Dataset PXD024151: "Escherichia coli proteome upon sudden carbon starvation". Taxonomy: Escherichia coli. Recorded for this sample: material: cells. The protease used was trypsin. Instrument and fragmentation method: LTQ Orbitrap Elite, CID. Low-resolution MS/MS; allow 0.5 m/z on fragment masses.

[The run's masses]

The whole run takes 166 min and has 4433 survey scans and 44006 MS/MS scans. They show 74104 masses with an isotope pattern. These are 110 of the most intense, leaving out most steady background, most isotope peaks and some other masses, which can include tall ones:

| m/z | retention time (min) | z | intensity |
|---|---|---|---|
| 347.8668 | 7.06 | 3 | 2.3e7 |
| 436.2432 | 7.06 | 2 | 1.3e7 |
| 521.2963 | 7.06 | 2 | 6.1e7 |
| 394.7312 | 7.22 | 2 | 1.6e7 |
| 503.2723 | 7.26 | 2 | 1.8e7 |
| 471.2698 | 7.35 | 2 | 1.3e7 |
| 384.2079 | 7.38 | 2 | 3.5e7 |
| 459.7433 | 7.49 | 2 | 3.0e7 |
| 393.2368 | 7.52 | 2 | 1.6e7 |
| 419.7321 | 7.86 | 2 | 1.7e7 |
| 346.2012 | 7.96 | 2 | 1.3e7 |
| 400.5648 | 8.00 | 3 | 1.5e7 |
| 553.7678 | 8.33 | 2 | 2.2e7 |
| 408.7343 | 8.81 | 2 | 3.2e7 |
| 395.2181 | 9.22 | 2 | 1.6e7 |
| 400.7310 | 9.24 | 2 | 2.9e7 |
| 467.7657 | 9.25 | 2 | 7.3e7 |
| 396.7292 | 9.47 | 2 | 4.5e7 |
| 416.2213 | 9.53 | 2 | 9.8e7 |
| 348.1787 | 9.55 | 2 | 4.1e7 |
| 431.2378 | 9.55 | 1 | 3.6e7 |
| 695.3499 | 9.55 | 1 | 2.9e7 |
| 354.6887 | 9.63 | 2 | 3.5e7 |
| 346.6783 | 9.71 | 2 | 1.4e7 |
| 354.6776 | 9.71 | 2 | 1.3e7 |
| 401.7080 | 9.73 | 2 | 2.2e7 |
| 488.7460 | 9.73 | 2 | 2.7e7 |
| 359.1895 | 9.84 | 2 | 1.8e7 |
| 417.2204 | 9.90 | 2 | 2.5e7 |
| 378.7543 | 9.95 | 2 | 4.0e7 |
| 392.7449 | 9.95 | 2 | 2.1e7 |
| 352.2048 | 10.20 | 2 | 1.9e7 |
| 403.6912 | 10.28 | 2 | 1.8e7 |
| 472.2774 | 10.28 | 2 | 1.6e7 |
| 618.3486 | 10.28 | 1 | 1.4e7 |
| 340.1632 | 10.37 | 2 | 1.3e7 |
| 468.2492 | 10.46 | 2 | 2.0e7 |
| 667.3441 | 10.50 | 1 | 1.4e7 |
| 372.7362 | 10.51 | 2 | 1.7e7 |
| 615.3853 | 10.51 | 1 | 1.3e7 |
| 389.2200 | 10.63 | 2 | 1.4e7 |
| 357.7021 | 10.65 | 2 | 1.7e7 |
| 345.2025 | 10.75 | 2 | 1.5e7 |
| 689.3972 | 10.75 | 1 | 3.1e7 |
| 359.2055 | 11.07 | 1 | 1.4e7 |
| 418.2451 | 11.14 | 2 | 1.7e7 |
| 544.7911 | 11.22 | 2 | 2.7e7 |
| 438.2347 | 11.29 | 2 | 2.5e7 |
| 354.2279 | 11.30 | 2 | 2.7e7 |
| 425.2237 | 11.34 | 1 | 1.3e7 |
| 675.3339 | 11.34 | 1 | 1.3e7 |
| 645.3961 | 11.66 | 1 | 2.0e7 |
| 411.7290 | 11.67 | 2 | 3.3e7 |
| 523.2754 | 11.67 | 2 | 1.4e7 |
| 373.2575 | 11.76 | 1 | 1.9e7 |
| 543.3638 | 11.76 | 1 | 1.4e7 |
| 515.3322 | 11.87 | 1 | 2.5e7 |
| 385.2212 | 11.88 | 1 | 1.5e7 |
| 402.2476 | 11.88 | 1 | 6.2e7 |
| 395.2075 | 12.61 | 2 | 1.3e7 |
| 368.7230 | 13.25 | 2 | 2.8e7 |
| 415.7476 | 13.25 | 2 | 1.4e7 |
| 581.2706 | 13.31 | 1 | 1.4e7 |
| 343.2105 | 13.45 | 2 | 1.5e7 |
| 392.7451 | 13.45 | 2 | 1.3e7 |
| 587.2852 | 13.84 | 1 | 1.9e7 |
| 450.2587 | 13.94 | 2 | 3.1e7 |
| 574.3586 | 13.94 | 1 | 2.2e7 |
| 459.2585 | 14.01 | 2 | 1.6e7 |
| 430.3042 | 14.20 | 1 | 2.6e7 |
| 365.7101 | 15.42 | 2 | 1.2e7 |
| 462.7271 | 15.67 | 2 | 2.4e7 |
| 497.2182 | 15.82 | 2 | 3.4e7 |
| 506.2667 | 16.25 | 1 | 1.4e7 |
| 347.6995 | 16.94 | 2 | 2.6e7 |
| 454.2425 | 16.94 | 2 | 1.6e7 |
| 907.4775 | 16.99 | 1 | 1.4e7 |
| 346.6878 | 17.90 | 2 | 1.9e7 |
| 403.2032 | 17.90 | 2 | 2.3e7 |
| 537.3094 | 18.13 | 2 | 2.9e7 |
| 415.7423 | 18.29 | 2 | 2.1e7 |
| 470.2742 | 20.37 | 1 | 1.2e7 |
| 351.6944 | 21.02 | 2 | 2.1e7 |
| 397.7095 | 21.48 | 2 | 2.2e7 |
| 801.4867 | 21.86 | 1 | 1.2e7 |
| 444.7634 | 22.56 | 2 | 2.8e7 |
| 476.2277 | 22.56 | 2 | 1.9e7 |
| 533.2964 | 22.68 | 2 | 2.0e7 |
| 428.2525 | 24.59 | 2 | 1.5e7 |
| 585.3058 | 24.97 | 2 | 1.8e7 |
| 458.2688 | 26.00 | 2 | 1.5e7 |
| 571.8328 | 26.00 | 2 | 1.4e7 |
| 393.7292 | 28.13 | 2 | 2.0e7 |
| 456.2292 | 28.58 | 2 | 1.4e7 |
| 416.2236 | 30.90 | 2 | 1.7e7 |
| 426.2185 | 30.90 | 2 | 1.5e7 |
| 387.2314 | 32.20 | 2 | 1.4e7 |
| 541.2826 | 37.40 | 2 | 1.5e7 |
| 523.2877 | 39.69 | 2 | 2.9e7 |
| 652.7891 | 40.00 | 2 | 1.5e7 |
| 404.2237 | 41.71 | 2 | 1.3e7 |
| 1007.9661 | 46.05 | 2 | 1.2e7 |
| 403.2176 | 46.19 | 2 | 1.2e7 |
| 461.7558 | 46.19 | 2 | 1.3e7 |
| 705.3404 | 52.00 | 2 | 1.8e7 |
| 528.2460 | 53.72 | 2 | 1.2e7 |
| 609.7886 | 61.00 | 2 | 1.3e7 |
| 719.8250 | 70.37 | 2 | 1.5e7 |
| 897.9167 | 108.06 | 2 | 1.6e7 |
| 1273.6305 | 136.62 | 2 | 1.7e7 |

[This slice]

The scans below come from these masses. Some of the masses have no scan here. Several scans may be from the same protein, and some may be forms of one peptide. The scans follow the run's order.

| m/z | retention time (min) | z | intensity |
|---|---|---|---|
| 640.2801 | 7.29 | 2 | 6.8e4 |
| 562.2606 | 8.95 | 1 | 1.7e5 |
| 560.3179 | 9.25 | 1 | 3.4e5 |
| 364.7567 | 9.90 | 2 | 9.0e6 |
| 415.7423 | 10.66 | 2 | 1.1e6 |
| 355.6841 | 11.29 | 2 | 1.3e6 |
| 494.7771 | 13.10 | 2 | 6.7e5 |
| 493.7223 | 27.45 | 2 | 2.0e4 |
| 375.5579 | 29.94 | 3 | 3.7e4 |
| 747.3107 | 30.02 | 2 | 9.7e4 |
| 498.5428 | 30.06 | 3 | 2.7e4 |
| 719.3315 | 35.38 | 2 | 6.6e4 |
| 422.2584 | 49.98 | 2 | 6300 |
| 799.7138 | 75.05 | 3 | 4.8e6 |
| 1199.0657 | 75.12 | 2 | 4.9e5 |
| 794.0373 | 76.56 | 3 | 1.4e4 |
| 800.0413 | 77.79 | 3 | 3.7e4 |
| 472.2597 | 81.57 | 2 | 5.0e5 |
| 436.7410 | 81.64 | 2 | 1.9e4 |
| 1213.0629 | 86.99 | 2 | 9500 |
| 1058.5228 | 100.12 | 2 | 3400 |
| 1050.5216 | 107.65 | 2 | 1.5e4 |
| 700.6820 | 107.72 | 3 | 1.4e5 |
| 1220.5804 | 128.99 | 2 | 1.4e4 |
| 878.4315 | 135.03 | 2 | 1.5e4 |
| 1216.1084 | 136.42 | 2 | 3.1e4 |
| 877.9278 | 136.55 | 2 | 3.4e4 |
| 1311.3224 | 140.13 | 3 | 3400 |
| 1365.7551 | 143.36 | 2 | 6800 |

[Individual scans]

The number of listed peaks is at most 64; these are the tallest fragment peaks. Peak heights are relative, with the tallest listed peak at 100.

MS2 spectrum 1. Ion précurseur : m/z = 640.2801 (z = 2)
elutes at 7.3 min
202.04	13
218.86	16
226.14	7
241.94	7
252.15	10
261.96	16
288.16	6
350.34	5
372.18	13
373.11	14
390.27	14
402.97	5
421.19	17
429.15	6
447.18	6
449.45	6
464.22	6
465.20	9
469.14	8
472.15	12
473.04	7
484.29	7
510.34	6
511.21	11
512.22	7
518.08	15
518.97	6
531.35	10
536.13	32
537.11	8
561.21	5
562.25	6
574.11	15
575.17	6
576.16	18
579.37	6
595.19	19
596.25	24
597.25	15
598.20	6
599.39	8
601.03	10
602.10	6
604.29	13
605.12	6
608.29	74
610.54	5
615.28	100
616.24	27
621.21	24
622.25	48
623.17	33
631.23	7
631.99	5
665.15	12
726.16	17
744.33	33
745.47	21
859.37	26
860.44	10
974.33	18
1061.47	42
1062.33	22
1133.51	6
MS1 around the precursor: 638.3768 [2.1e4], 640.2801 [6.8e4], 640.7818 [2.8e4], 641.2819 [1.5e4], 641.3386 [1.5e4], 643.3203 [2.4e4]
Leading candidate: AM(ox)SDDEPKQDK
Match confidence: confident
Ion assignments:
ion	m/z
y5	615.28
y9	1061.47
y6	744.33
b5	536.13
y5 13C	616.24
y7	859.37
y9 13C	1062.33
y8	974.33
b4	421.19
y2	261.96
b2	218.86
b5-H2O or y4	518.08
y3-NH3 or y6(2+)	373.11
y3	390.27
y3-H2O	372.18
b6	665.15
y7 13C	860.44
y9(2+)	531.35
b5 13C	537.11
prec-H2O(2+)	631.23
b3-H2O	288.16
b10	1133.51
b4-H2O	402.97

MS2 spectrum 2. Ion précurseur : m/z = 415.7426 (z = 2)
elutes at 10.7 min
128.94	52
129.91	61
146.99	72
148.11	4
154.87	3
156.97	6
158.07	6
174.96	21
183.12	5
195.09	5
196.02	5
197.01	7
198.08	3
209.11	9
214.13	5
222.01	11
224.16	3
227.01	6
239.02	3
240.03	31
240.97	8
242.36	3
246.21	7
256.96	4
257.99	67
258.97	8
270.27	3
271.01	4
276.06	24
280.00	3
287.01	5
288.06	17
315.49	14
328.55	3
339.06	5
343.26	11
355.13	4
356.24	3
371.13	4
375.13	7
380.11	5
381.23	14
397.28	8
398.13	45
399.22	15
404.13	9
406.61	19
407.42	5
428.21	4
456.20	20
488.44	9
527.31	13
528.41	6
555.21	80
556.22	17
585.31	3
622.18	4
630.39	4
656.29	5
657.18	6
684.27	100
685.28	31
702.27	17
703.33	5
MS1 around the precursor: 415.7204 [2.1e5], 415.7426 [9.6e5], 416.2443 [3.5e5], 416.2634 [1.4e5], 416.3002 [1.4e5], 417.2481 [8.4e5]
Leading candidate: GRELVEK
Match confidence: probable
Ion assignments:
ion	m/z
b6	684.27
b5	555.21
y1	146.99
y1-H2O	128.94
b6 13C	685.28
y2	276.06
b4	456.20
prec-H2O(2+)	406.61
b5 13C	556.22
y3	375.13
b2-NH3	197.01
a6	656.29
b2	214.13
a4	428.21

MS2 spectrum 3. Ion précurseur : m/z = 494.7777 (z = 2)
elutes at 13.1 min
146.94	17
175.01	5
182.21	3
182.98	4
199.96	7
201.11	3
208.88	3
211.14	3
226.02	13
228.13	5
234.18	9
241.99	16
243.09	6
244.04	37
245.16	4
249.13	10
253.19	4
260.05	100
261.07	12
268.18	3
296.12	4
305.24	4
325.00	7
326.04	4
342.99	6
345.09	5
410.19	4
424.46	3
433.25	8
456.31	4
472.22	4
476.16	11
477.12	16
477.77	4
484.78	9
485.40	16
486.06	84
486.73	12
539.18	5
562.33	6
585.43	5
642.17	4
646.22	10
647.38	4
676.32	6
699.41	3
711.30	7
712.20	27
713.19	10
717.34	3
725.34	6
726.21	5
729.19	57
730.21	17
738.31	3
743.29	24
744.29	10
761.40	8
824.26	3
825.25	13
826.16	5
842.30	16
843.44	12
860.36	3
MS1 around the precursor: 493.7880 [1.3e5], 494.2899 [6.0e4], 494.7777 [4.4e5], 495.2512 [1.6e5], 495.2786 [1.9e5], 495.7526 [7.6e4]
Leading candidate: QVDRTELK
Match confidence: confident
Ion assignments:
ion	m/z
y2	260.05
prec-H2O(2+)	486.06
b6	729.19
b6-NH3	712.20
y6-H2O	743.29
b6 13C	730.21
y1	146.94
b7	842.30
y2-H2O	241.99
b7-NH3	825.25
b6-NH3 13C	713.19
y5	646.22
y6	761.40
b6-H2O	711.30
a2	199.96
b3-H2O	325.00
b3	342.99
b7-NH3 13C	826.16
b2	228.13
y5 13C	647.38
y4-H2O	472.22
b7-H2O	824.26
y7	860.36

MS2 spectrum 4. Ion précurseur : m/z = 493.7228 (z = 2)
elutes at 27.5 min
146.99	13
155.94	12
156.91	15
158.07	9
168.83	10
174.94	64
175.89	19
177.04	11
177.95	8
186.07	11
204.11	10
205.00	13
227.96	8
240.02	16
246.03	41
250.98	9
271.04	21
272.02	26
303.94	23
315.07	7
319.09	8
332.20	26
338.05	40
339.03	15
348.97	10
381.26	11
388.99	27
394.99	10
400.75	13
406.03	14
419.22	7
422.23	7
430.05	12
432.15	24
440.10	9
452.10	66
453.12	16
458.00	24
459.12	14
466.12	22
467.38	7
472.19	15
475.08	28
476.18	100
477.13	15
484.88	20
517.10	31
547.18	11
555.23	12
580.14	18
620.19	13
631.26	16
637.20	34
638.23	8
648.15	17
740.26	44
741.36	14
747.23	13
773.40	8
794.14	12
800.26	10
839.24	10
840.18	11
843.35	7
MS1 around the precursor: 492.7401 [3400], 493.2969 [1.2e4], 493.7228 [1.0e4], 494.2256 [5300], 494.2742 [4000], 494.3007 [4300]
Leading candidate: EGYGQNYR
Match confidence: confident
Ion assignments:
ion	m/z
y3	452.10
y1	174.94
y2	338.05
y5	637.20
b5-H2O	517.10
b4-H2O	388.99
prec-H2O(2+)	484.88
y4	580.14
y3 13C	453.12
y6(2+)	400.75
y5-NH3	620.19
b7-H2O	794.14
y6	800.26
y5(2+)	319.09
y5 13C	638.23

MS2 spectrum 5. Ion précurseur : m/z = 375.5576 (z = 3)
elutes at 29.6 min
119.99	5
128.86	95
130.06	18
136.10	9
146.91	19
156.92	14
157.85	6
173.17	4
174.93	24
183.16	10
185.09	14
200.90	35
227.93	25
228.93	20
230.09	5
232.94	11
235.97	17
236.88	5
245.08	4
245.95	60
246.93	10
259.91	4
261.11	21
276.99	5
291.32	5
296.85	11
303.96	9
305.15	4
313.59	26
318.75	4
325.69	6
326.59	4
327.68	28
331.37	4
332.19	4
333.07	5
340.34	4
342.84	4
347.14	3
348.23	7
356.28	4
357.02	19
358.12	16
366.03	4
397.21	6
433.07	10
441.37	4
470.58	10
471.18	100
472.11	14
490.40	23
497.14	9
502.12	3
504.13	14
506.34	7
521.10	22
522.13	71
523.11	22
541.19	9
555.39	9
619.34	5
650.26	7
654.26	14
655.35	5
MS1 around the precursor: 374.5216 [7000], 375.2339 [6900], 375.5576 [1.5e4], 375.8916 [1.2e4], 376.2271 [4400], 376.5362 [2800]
Leading candidate: LADRVVPQAR
Match confidence: confident
Ion assignments:
ion	m/z
y4	471.18
y2	245.95
b6(2+)	327.68
y1	174.93
b2	185.09
y1-H2O or a2	156.92
b6	654.26
y4 13C	472.11
y8(2+)	470.58
b5	555.39
y9(2+)	506.34
b6 13C	655.35

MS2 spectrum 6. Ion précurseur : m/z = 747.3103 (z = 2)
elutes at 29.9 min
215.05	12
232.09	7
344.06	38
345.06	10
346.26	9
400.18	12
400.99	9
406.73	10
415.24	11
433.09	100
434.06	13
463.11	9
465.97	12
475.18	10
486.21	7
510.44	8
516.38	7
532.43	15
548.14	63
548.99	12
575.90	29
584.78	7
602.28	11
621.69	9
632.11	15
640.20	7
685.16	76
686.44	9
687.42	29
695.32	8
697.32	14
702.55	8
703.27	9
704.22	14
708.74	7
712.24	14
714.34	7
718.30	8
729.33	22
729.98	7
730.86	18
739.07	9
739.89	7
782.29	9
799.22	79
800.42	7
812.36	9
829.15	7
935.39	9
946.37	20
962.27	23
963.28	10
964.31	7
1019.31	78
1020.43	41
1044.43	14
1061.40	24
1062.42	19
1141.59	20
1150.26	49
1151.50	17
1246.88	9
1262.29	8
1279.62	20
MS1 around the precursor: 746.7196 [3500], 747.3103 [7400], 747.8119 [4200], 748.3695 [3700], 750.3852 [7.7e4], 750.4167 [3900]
Leading candidate: DVEMGYNHDSNGR
Match confidence: confident
Ion assignments:
ion	m/z
y4	433.09
y7	799.22
y9	1019.31
y6	685.16
y5	548.14
y10	1150.26
y9 13C	1020.43
b3	344.06
y10(2+)	575.90
b9	1061.40
y8	962.27
b8	946.37
b9 13C	1062.42
y4 13C	434.06
y5 13C	548.99
y7(2+)	400.18
b2 or y2-NH3	215.05
b4	475.18
y8 13C	963.28
y11(2+)	640.20
y2	232.09

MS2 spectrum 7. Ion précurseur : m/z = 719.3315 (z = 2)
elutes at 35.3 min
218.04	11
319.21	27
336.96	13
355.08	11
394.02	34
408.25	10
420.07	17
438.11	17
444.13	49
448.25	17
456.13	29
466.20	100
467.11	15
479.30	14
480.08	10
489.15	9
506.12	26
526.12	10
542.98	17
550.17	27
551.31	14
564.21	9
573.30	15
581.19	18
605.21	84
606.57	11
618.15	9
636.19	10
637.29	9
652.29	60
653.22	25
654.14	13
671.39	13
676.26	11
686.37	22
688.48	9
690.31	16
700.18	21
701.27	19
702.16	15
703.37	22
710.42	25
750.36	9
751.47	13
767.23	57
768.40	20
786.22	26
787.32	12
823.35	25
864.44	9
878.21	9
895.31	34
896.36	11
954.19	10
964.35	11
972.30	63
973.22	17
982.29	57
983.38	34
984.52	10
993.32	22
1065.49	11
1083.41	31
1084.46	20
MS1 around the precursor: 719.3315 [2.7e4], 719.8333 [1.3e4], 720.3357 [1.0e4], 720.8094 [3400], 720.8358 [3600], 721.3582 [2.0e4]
Leading candidate: (pyro)-QDKTSQDADFTAK
Match confidence: confident
Ion assignments:
ion	m/z
y4	466.20
b9	972.30
y6	652.29
y9	982.29
y7	767.23
y8	895.31
y9 13C	983.38
y10	1083.41
b4	456.13
y3	319.21
b7	786.22
prec-H2O(2+)	710.42
y10 13C	1084.46
y7 13C	768.40
y5	581.19
b9 13C	973.22
b4-H2O	438.11
y8(2+) or y4-H2O	448.25
y4 13C	467.11
b7 13C	787.32
y8 13C	896.36
b3	355.08
y2	218.04
y9-H2O	964.35
b5-NH3	526.12
y5-NH3	564.21

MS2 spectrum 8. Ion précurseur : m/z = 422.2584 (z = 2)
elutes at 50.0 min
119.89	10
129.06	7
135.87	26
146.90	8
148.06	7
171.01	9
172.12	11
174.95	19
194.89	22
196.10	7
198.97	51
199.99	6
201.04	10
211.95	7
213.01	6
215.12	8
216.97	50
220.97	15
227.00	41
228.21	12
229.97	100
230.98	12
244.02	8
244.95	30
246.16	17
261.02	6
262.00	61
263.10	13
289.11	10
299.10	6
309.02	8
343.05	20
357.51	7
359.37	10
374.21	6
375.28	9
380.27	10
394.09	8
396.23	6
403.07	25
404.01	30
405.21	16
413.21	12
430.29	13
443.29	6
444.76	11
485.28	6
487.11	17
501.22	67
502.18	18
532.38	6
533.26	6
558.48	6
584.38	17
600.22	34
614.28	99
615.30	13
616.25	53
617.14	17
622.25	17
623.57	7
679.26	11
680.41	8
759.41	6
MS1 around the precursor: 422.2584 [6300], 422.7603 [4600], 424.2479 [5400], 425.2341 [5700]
Leading candidate: TQLAALAR
Match confidence: confident
Ion assignments:
ion	m/z
b2	229.97
y6	614.28
y5	501.22
b3	343.05
y1	174.95
y5 13C	502.18
y4	430.29
y6 13C	615.30
prec-H2O(2+)	413.21
b2-H2O	211.95
b5	485.28
b4-H2O	396.23

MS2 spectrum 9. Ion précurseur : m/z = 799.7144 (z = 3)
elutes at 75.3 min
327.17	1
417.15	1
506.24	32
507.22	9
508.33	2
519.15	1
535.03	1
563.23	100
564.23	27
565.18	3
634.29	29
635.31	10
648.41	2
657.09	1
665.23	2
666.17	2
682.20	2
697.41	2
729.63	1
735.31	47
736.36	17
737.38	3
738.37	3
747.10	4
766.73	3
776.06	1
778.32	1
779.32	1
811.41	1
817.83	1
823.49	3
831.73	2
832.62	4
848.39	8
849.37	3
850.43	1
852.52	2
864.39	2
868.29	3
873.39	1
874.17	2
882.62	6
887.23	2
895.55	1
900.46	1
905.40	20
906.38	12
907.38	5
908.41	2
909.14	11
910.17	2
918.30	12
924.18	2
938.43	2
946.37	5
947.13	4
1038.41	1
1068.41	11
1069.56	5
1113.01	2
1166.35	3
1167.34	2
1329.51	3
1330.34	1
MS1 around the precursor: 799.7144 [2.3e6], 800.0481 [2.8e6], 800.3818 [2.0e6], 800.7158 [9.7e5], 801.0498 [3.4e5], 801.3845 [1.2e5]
Leading candidate: TASSGDYNKNQYYGITAGPAYR
Match confidence: confident
Ion assignments:
ion	m/z
y5	563.23
y7	735.31
y4	506.24
y6	634.29
y5 13C	564.23
y9	905.40
y7 13C	736.36
b17(2+)	918.30
b17-H2O(2+)	909.14
y10	1068.41
y6 13C	635.31
y4 13C	507.22
y8	848.39
b16(2+)	882.62
b18(2+)	946.37
b12	1329.51
b11	1166.35
b15(2+)	831.73
b11 13C	1167.34
b12 13C	1330.34

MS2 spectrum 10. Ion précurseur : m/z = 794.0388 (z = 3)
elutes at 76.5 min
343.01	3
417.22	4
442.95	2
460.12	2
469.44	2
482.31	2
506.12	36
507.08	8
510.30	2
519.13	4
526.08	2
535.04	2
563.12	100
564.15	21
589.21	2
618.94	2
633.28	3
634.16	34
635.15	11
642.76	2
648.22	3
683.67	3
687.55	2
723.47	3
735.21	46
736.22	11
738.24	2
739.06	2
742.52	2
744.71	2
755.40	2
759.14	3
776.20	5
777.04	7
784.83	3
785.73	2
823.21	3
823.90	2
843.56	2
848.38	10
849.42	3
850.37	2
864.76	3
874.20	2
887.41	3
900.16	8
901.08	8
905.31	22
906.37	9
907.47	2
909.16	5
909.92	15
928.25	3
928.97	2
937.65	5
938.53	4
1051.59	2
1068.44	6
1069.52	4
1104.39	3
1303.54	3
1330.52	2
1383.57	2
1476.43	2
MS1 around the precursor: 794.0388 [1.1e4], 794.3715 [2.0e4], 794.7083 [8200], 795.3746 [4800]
Leading candidate: TASSGDYN(-nh3)KNQYYGITAGPAYR
Match confidence: unlikely
Not ruled out: TASSGDYNKN(-nh3)QYYGITAGPAYR, unlikely; TASSGDYNKNQ(-nh3)YYGITAGPAYR, unlikely
Same sequence; the site is what is uncertain.
Ion assignments (first sequence):
ion	m/z
y5	563.12
y7	735.21
y4	506.12
y6	634.16
y9	905.31
y5 13C	564.15
y7 13C	736.22
y6 13C	635.15
y8	848.38
y9 13C	906.37
b17-NH3(2+)	901.08
b17-H2O(2+)	900.16
y4 13C	507.08
y10	1068.44
b6	519.13
y10 13C	1069.52
b15(2+)	823.21
y9-H2O	887.41
y20(2+)	1104.39
b16-H2O(2+)	864.76
y8 13C	849.42

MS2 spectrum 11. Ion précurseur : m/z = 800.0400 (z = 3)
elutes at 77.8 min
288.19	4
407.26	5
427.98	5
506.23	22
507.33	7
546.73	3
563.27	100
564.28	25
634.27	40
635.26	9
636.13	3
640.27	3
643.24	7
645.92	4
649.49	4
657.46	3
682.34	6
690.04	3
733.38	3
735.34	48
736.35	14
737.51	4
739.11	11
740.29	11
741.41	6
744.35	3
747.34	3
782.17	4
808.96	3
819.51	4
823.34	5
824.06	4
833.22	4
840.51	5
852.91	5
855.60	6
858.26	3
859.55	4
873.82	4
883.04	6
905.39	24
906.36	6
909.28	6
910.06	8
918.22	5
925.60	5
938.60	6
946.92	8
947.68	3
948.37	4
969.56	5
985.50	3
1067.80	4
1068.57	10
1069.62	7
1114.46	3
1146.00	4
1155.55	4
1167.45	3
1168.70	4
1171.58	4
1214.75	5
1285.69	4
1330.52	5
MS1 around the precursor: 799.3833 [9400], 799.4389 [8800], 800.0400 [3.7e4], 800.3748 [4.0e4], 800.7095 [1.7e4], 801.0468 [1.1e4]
Leading candidate: TASSGDYN(deam)KNQYYGITAGPAYR
Match confidence: unlikely
Not ruled out: TASSGDYNKN(deam)QYYGITAGPAYR, unlikely; TASSGDYNKNQ(deam)YYGITAGPAYR, unlikely
Same sequence; the site is what is uncertain.
Ion assignments (first sequence):
ion	m/z
y5	563.27
y7	735.34
y6	634.27
y5 13C	564.28
y9	905.39
y4	506.23
y7 13C	736.35
b13-NH3(2+)	739.11
y10	1068.57
y6 13C	635.26
b18(2+)	946.92
y10 13C	1069.62
y4 13C	507.33
y9 13C	906.36
b7	682.34
b16(2+)	883.04
b12	1330.52
b11	1167.45
b13(2+)	747.34

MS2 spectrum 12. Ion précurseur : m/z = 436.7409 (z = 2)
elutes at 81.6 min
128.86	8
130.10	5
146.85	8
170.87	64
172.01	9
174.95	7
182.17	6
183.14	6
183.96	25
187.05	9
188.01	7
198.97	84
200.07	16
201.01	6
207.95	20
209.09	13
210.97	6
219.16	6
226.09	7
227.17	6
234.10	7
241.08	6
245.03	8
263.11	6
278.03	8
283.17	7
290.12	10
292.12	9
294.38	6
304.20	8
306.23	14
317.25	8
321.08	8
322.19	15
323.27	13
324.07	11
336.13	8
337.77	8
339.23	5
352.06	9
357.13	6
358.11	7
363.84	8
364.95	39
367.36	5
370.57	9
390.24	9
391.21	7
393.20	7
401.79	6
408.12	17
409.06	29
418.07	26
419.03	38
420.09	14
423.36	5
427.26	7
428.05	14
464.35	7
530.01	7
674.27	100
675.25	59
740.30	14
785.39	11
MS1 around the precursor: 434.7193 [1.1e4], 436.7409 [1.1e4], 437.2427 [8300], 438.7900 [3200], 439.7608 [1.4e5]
Leading candidate: PTPLWMK
Match confidence: likely
Ion assignments:
ion	m/z
y5	674.27
b2	198.97
a2	170.87
b4	409.06
y1	146.85
y2 or b3-H2O	278.03

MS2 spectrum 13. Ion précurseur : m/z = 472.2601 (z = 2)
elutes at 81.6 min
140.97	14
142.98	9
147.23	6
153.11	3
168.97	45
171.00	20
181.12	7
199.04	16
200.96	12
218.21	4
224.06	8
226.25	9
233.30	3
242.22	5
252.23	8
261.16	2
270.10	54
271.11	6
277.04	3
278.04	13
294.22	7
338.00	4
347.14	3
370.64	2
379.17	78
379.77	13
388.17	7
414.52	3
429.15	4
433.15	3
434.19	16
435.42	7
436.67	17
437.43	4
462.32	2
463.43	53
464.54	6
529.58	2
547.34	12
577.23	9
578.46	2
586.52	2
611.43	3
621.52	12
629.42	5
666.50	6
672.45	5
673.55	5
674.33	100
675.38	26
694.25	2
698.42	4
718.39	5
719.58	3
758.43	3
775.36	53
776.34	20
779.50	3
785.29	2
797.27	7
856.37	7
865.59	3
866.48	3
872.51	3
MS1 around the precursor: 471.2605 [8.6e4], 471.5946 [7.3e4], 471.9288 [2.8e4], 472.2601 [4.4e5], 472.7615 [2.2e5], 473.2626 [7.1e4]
Leading candidate: APTPLWMK
Match confidence: confident
Ion assignments:
ion	m/z
y5	674.33
y6-H2O(2+)	379.17
b3	270.10
y6	775.36
prec-H2O(2+)	463.43
b2	168.97
y5 13C	675.38
y6 13C	776.34
y7(2+)	436.67
a2	140.97
y2	278.04
y4	577.23
b7	797.27
y6(2+)	388.17
y2-NH3	261.16

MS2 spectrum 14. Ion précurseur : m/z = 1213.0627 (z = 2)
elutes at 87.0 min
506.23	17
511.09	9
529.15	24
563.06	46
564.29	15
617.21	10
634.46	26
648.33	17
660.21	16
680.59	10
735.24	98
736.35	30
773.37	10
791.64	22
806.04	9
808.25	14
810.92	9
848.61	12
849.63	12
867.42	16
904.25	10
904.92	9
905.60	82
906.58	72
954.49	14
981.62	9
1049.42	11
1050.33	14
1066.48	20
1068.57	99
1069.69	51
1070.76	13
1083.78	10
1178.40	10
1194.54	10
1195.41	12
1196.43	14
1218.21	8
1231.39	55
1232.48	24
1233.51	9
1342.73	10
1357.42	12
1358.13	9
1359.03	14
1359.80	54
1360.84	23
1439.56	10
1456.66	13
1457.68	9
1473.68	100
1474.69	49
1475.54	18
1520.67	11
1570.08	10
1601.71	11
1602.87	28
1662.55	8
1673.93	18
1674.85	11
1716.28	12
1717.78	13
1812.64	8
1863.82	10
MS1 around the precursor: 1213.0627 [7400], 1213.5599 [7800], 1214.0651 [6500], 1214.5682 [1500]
Against scan 9, this peptide measures about 27.99 Da heavier. Recurring here: that scan's y4, y5, y6, y7, y8, y9 and y10. Moved by the same mass: that scan's b11 to 1194.54, b12 to 1357.42.
Leading candidate: (fo)-TASSGDYNKNQYYGITAGPAYR
Match confidence: probable
Ion assignments:
ion	m/z
y13	1473.68
y10	1068.57
y7	735.24
y9	905.60
y11	1231.39
y12	1359.80
y10 13C	1069.69
y13 13C	1474.69
y5	563.06
y7 13C	736.35
y6	634.46
b6-H2O	529.15
y11 13C	1232.48
y12 13C	1360.84
b10	1066.48
y4	506.23
y13-NH3	1456.66
y8	848.61
b12	1357.42
b10-NH3	1049.42
y14	1601.71
b13	1520.67
b11	1194.54
y6-NH3	617.21
y12(2+)	680.59
y12-NH3	1342.73
y13-NH3 13C	1457.68

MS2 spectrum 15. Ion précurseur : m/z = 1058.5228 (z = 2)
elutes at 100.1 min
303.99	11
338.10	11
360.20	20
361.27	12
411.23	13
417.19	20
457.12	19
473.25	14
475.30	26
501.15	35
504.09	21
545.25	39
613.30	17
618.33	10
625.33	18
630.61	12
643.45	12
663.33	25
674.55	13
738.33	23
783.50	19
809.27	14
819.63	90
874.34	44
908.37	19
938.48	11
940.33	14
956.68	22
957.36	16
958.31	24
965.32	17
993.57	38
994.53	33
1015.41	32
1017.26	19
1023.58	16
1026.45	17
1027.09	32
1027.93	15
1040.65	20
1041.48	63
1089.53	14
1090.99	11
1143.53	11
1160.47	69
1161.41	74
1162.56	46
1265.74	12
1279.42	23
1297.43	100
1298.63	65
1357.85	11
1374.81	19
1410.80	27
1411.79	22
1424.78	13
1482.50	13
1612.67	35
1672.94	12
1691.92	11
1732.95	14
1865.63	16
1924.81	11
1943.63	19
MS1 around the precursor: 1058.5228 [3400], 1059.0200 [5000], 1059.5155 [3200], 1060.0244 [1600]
Leading candidate: M(ox)NELMALHTGQSLEQIER
Match confidence: probable
Ion assignments:
ion	m/z
y11	1297.43
y10	1160.47
y11 13C	1298.63
y7	874.34
y4	545.25
y14	1612.67
y12	1410.80
y12 13C	1411.79
b4	504.09
y3	417.19
y2	303.99
b17-NH3	1924.81
y10-NH3	1143.53
b8-H2O	938.48

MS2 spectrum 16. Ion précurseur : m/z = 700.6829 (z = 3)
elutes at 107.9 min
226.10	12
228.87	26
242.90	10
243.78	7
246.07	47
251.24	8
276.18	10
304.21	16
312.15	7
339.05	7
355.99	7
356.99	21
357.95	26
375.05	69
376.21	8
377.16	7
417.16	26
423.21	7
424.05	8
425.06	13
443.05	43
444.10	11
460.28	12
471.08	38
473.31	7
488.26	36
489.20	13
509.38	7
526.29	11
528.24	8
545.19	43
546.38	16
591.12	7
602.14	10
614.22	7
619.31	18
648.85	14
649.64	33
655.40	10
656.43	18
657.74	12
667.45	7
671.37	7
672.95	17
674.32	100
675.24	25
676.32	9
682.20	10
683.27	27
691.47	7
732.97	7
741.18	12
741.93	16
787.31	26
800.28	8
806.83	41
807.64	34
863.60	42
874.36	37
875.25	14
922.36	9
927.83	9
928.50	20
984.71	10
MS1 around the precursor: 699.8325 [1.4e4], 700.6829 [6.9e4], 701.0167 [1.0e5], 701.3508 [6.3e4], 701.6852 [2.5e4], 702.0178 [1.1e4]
Compared with scan 15, this peptide measures about 16.00 Da lighter. Shared peaks include that scan's y2, y3, y4 and y7. Moved by the same mass: that scan's b4 to 488.26.
Leading candidate: MNELMALHTGQSLEQIER
Match confidence: confident
Ion assignments:
ion	m/z
y5	674.32
b3	375.05
b2	246.07
y4	545.19
y15(2+)	863.60
y14(2+)	806.83
y7	874.36
b4	488.26
y11(2+)	649.64
y6	787.31
y3	417.16
y5 13C	675.24
b3-H2O	356.99
b5 or y16(3+)	619.31
y4 13C	546.38
y2	304.21
y7 13C	875.25
b4 13C	489.20
b12(2+)	657.74
y13(2+)	741.18
b5-NH3	602.14
y16(2+)	927.83
b8-H2O	922.36
y4-NH3	528.24
b3 13C	376.21
b11(2+)	614.22

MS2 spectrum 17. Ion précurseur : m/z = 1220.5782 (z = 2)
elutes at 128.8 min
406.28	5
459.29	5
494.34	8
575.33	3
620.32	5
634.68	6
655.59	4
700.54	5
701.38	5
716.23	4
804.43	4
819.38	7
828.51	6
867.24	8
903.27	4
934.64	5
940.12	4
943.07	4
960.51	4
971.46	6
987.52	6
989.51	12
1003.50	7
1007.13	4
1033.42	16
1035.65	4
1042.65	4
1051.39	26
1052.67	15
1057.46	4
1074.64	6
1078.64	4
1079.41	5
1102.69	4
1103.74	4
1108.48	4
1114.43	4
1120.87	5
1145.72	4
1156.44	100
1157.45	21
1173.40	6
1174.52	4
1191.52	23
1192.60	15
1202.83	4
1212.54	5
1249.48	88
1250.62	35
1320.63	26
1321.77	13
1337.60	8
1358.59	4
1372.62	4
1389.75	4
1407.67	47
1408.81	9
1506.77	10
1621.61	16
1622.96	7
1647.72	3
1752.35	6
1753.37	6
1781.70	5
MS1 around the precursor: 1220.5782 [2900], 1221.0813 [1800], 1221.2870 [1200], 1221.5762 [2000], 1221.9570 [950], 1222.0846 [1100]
Leading candidate: ALDFIGAMDVSAPTPSSMNESTAK
Match confidence: probable
Ion assignments:
ion	m/z
y12	1249.48
y14	1407.67
y12 13C	1250.62
y13	1320.63
y10	1051.39
b12	1191.52
y16	1621.61
b10	1033.42
b12 13C	1192.60
y13 13C	1321.77
y15	1506.77
y14 13C	1408.81
y8	867.24
b8	819.38
b12-H2O	1173.40
y4	406.28
b12-H2O 13C	1174.52

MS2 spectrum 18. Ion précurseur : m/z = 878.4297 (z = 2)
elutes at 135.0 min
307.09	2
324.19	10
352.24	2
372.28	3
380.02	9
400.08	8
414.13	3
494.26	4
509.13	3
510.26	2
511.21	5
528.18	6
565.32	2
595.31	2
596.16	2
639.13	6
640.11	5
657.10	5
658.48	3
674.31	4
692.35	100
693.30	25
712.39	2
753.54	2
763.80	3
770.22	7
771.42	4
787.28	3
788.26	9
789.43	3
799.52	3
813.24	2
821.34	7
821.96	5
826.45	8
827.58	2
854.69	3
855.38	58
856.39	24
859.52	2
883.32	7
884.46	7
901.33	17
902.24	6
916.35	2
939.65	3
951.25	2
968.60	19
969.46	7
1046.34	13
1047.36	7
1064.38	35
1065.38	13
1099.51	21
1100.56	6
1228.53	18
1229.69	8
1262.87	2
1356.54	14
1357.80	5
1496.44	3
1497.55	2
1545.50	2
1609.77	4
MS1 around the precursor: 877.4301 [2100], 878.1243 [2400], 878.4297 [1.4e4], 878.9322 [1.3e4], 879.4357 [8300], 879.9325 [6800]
Leading candidate: GGPGMQEMLYPTSFLK
Match confidence: confident
Ion assignments:
ion	m/z
y6	692.35
y7	855.38
b10	1064.38
y6 13C	693.30
y7 13C	856.39
y9	1099.51
y8	968.60
y10	1228.53
b9	901.33
y11	1356.54
b10-H2O	1046.34
b10 13C	1065.38
b8	788.26
y10 13C	1229.69
b5	400.08
b9-H2O	883.32
y8 13C	969.46
b8-H2O	770.22
y14(2+)	821.34
b9 13C	902.24
y9 13C	1100.56
b7-H2O	639.13
b6	528.18
b7	657.10
b6-NH3	511.21
b15	1609.77
y4	494.26
y6-H2O	674.31
b8 13C	789.43
y5	595.31

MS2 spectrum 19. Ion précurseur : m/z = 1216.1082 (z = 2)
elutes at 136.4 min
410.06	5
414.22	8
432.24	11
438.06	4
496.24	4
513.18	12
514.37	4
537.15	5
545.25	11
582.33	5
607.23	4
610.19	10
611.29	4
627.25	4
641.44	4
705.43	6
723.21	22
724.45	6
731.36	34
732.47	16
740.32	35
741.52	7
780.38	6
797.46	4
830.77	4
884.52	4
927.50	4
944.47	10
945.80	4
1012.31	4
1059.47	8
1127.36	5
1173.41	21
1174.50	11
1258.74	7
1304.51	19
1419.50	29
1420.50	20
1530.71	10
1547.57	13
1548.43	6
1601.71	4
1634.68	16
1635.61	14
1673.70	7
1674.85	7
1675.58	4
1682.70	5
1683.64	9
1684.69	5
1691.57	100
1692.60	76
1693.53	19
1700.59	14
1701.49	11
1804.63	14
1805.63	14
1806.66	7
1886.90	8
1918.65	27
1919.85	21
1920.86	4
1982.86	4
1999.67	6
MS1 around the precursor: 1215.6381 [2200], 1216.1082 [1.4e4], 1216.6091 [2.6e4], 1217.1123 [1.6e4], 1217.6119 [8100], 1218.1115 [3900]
Leading candidate: GEQVVNIGSQDMNDNVWLTLAK
Match confidence: confident
Ion assignments:
ion	m/z
y15	1691.57
y15 13C	1692.60
b7	740.32
y6	731.36
y12	1419.50
y17	1918.65
b7-NH3	723.21
y10	1173.41
y12 13C	1420.50
y11	1304.51
y14	1634.68
y6 13C	732.47
y16 13C	1805.63
y14 13C	1635.61
y16	1804.63
b16	1700.59
y13	1547.57
b5	513.18
y10 13C	1174.50
y4	432.24
b16 13C	1701.49
y5	545.25
b6-NH3	610.19
y8	944.47
y13-NH3	1530.71
b16-NH3	1683.64
b4 or y4-H2O	414.22
b17	1886.90
y9	1059.47
y15-H2O	1673.70
b7 13C	741.52
y15-H2O 13C	1674.85
b18	1999.67
b8-NH3	780.38
y13 13C	1548.43
b16-NH3 13C	1684.69
b16-H2O	1682.70
b11	1127.36
b8	797.46
b6	627.25
b5-NH3	496.24
b9	884.52
b15	1601.71
b6-NH3 13C	611.29
y8-NH3	927.50
b5 13C	514.37
b10	1012.31
b18-NH3	1982.86

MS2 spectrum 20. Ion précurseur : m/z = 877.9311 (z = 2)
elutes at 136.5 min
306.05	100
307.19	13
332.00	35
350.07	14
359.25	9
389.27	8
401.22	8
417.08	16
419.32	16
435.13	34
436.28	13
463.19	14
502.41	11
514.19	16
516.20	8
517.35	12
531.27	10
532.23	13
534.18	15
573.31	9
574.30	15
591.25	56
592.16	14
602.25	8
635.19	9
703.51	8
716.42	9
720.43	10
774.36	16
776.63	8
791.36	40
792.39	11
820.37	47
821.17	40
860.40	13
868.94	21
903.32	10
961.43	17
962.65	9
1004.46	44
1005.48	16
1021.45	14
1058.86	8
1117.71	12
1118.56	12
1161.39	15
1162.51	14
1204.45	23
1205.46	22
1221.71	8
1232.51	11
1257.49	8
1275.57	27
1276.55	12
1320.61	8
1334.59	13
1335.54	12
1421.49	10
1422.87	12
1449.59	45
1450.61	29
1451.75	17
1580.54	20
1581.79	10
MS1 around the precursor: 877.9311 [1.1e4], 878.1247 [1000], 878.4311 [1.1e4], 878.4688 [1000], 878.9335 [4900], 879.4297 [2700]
Leading candidate: DSFLASLTEAEREMR
Match confidence: confident
Ion assignments:
ion	m/z
y2	306.05
y4	591.25
y14(2+)	820.37
b13	1449.59
y6	791.36
b3-H2O	332.00
y3	435.13
b13 13C	1450.61
y11-NH3	1275.57
y10-NH3	1204.45
y10-NH3 13C	1205.46
prec-H2O(2+)	868.94
b14	1580.54
y3-H2O	417.08
y6-NH3	774.36
b5	534.18
y4-NH3	574.30
b4	463.19
y8	1021.45
b3	350.07
y4 13C	592.16
y3 13C	436.28
y11-NH3 13C	1276.55
y6 13C	792.39
y7-NH3	903.32
y5	720.43
y4-H2O	573.31
y12(2+)	703.51
b12	1320.61
b5-H2O	516.20
y10-H2O(2+)	602.25

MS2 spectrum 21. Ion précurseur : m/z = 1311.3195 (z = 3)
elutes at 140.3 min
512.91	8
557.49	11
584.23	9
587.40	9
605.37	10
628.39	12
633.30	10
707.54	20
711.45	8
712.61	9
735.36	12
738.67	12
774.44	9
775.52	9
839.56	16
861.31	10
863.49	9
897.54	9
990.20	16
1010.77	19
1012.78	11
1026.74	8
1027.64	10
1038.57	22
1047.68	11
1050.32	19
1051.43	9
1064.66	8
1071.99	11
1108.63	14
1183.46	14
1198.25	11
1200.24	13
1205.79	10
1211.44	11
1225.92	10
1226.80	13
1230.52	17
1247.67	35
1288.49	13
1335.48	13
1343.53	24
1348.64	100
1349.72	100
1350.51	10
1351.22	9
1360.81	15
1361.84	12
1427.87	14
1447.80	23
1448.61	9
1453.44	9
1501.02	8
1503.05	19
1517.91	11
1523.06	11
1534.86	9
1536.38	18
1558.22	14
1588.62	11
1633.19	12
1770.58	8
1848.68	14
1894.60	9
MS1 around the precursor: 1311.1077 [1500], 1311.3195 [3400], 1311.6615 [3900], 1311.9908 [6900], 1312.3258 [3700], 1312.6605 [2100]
Leading candidate: NQAAAMGGNVIYGISSPSQGM(ox)LSSFVPTDSQIIGQVYK
Match confidence: possible
Ion assignments:
ion	m/z
y12 13C	1349.72
y12	1348.64
b13	1247.67
y25(2+)	1343.53
y13 or b15	1447.80
y6	707.54
b14	1360.81
b14 13C	1361.84
b11	1027.64
y27(2+)	1453.44
b6	587.40
b10-NH3	897.54
b16	1534.86
y28-H2O(2+)	1501.02

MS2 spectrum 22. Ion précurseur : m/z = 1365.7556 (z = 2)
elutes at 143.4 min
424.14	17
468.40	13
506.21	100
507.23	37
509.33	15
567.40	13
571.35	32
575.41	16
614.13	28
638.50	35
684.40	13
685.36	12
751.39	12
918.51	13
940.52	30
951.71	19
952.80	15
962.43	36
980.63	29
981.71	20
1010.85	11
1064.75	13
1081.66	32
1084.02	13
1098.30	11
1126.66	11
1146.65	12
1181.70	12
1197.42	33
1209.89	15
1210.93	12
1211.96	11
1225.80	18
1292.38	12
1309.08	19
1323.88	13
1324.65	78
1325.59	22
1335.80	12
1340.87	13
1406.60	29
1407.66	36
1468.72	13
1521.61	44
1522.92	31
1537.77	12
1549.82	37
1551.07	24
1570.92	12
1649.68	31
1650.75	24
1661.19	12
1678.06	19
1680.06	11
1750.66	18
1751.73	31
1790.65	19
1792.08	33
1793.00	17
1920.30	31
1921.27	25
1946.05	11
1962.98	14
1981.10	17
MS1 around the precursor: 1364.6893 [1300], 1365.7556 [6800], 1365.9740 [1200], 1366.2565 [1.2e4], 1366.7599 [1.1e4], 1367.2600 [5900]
Leading candidate: VLLQLALTQTKDPQQIQQIFNQY
Match confidence: confident
Ion assignments:
ion	m/z
b12	1324.65
y12	1521.61
b14	1549.82
b9-H2O	962.43
b6	638.50
b10	1081.66
y4	571.35
y13	1649.68
y7	940.52
y11	1406.60
b9	980.63
y13 13C	1650.75
b12 13C	1325.59
b9 13C	981.71
b15	1678.06
y14	1750.66
y3	424.14
b11	1209.89
y16-NH3	1962.98
b10-NH3	1064.75
b5	567.40
y5	684.40
b7	751.39
y9	1181.70
b11 13C	1210.93

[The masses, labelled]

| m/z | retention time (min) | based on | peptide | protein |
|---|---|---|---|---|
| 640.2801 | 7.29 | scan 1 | AM(ox)SDDEPKQDK | tatA |
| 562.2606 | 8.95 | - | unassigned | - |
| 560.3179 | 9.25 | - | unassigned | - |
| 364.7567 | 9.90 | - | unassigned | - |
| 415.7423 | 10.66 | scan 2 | GRELVEK | lepA |
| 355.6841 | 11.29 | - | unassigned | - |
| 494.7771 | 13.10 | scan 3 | QVDRTELK | lepA |
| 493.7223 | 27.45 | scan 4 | EGYGQNYR | mhpR |
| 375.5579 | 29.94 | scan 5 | LADRVVPQAR | pheT |
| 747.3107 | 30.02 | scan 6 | DVEMGYNHDSNGR | pldA |
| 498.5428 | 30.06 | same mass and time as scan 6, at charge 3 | DVEMGYNHDSNGR | pldA |
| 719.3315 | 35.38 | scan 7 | (pyro)-QDKTSQDADFTAK | tatA |
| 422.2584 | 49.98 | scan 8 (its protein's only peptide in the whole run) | TQLAALAR | rnm (rests on one peptide) |
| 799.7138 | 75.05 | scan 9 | TASSGDYNKNQYYGITAGPAYR | ompX |
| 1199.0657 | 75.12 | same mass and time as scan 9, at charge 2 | TASSGDYNKNQYYGITAGPAYR | ompX |
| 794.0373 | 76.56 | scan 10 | TASSGDYN(-nh3)KNQYYGITAGPAYR (only a guess) | ompX, if the peptide is right |
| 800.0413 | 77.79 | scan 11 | TASSGDYN(deam)KNQYYGITAGPAYR (only a guess) | ompX, if the peptide is right |
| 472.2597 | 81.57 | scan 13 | APTPLWMK | pheT |
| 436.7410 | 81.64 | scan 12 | PTPLWMK (uncertain) | pheT, if the peptide is right |
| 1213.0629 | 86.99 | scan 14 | (fo)-TASSGDYNKNQYYGITAGPAYR | ompX |
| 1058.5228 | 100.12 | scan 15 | M(ox)NELMALHTGQSLEQIER | clpP |
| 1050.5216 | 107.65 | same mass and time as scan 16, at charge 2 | MNELMALHTGQSLEQIER | clpP |
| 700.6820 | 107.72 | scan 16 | MNELMALHTGQSLEQIER | clpP |
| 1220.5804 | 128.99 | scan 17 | ALDFIGAMDVSAPTPSSMNESTAK | yoaC |
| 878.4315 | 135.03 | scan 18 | GGPGMQEMLYPTSFLK | ilvD |
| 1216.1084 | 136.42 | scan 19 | GEQVVNIGSQDMNDNVWLTLAK | ansB |
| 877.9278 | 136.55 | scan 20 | DSFLASLTEAEREMR | sspA |
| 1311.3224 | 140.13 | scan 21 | NQAAAMGGNVIYGISSPSQGM(ox)LSSFVPTDSQIIGQVYK (uncertain) | yjeI, if the peptide is right |
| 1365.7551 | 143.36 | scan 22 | VLLQLALTQTKDPQQIQQIFNQY | ansB |

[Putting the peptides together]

- Scans 1 and 7: 2 peptides of Sec-independent protein translocase protein TatA (tatA, P69430). These scans cover residues 42-62 of its 89 residues.
- Scans 2 and 3: 2 peptides of Elongation factor 4 (lepA, P60787). These scans cover residues 244-251 and 508-514 of its 599 residues.
- Scans 5 and 13: 2 peptides of Phenylalanine--tRNA ligase beta subunit (pheT, P07395). These scans cover residues 228-235 and 689-698 of its 795 residues. Scan 12 may belong here too.
- Scans 19 and 22: 2 peptides of L-asparaginase 2 (ansB, P00805). These scans cover residues 72-93 and 326-348 of its 348 residues.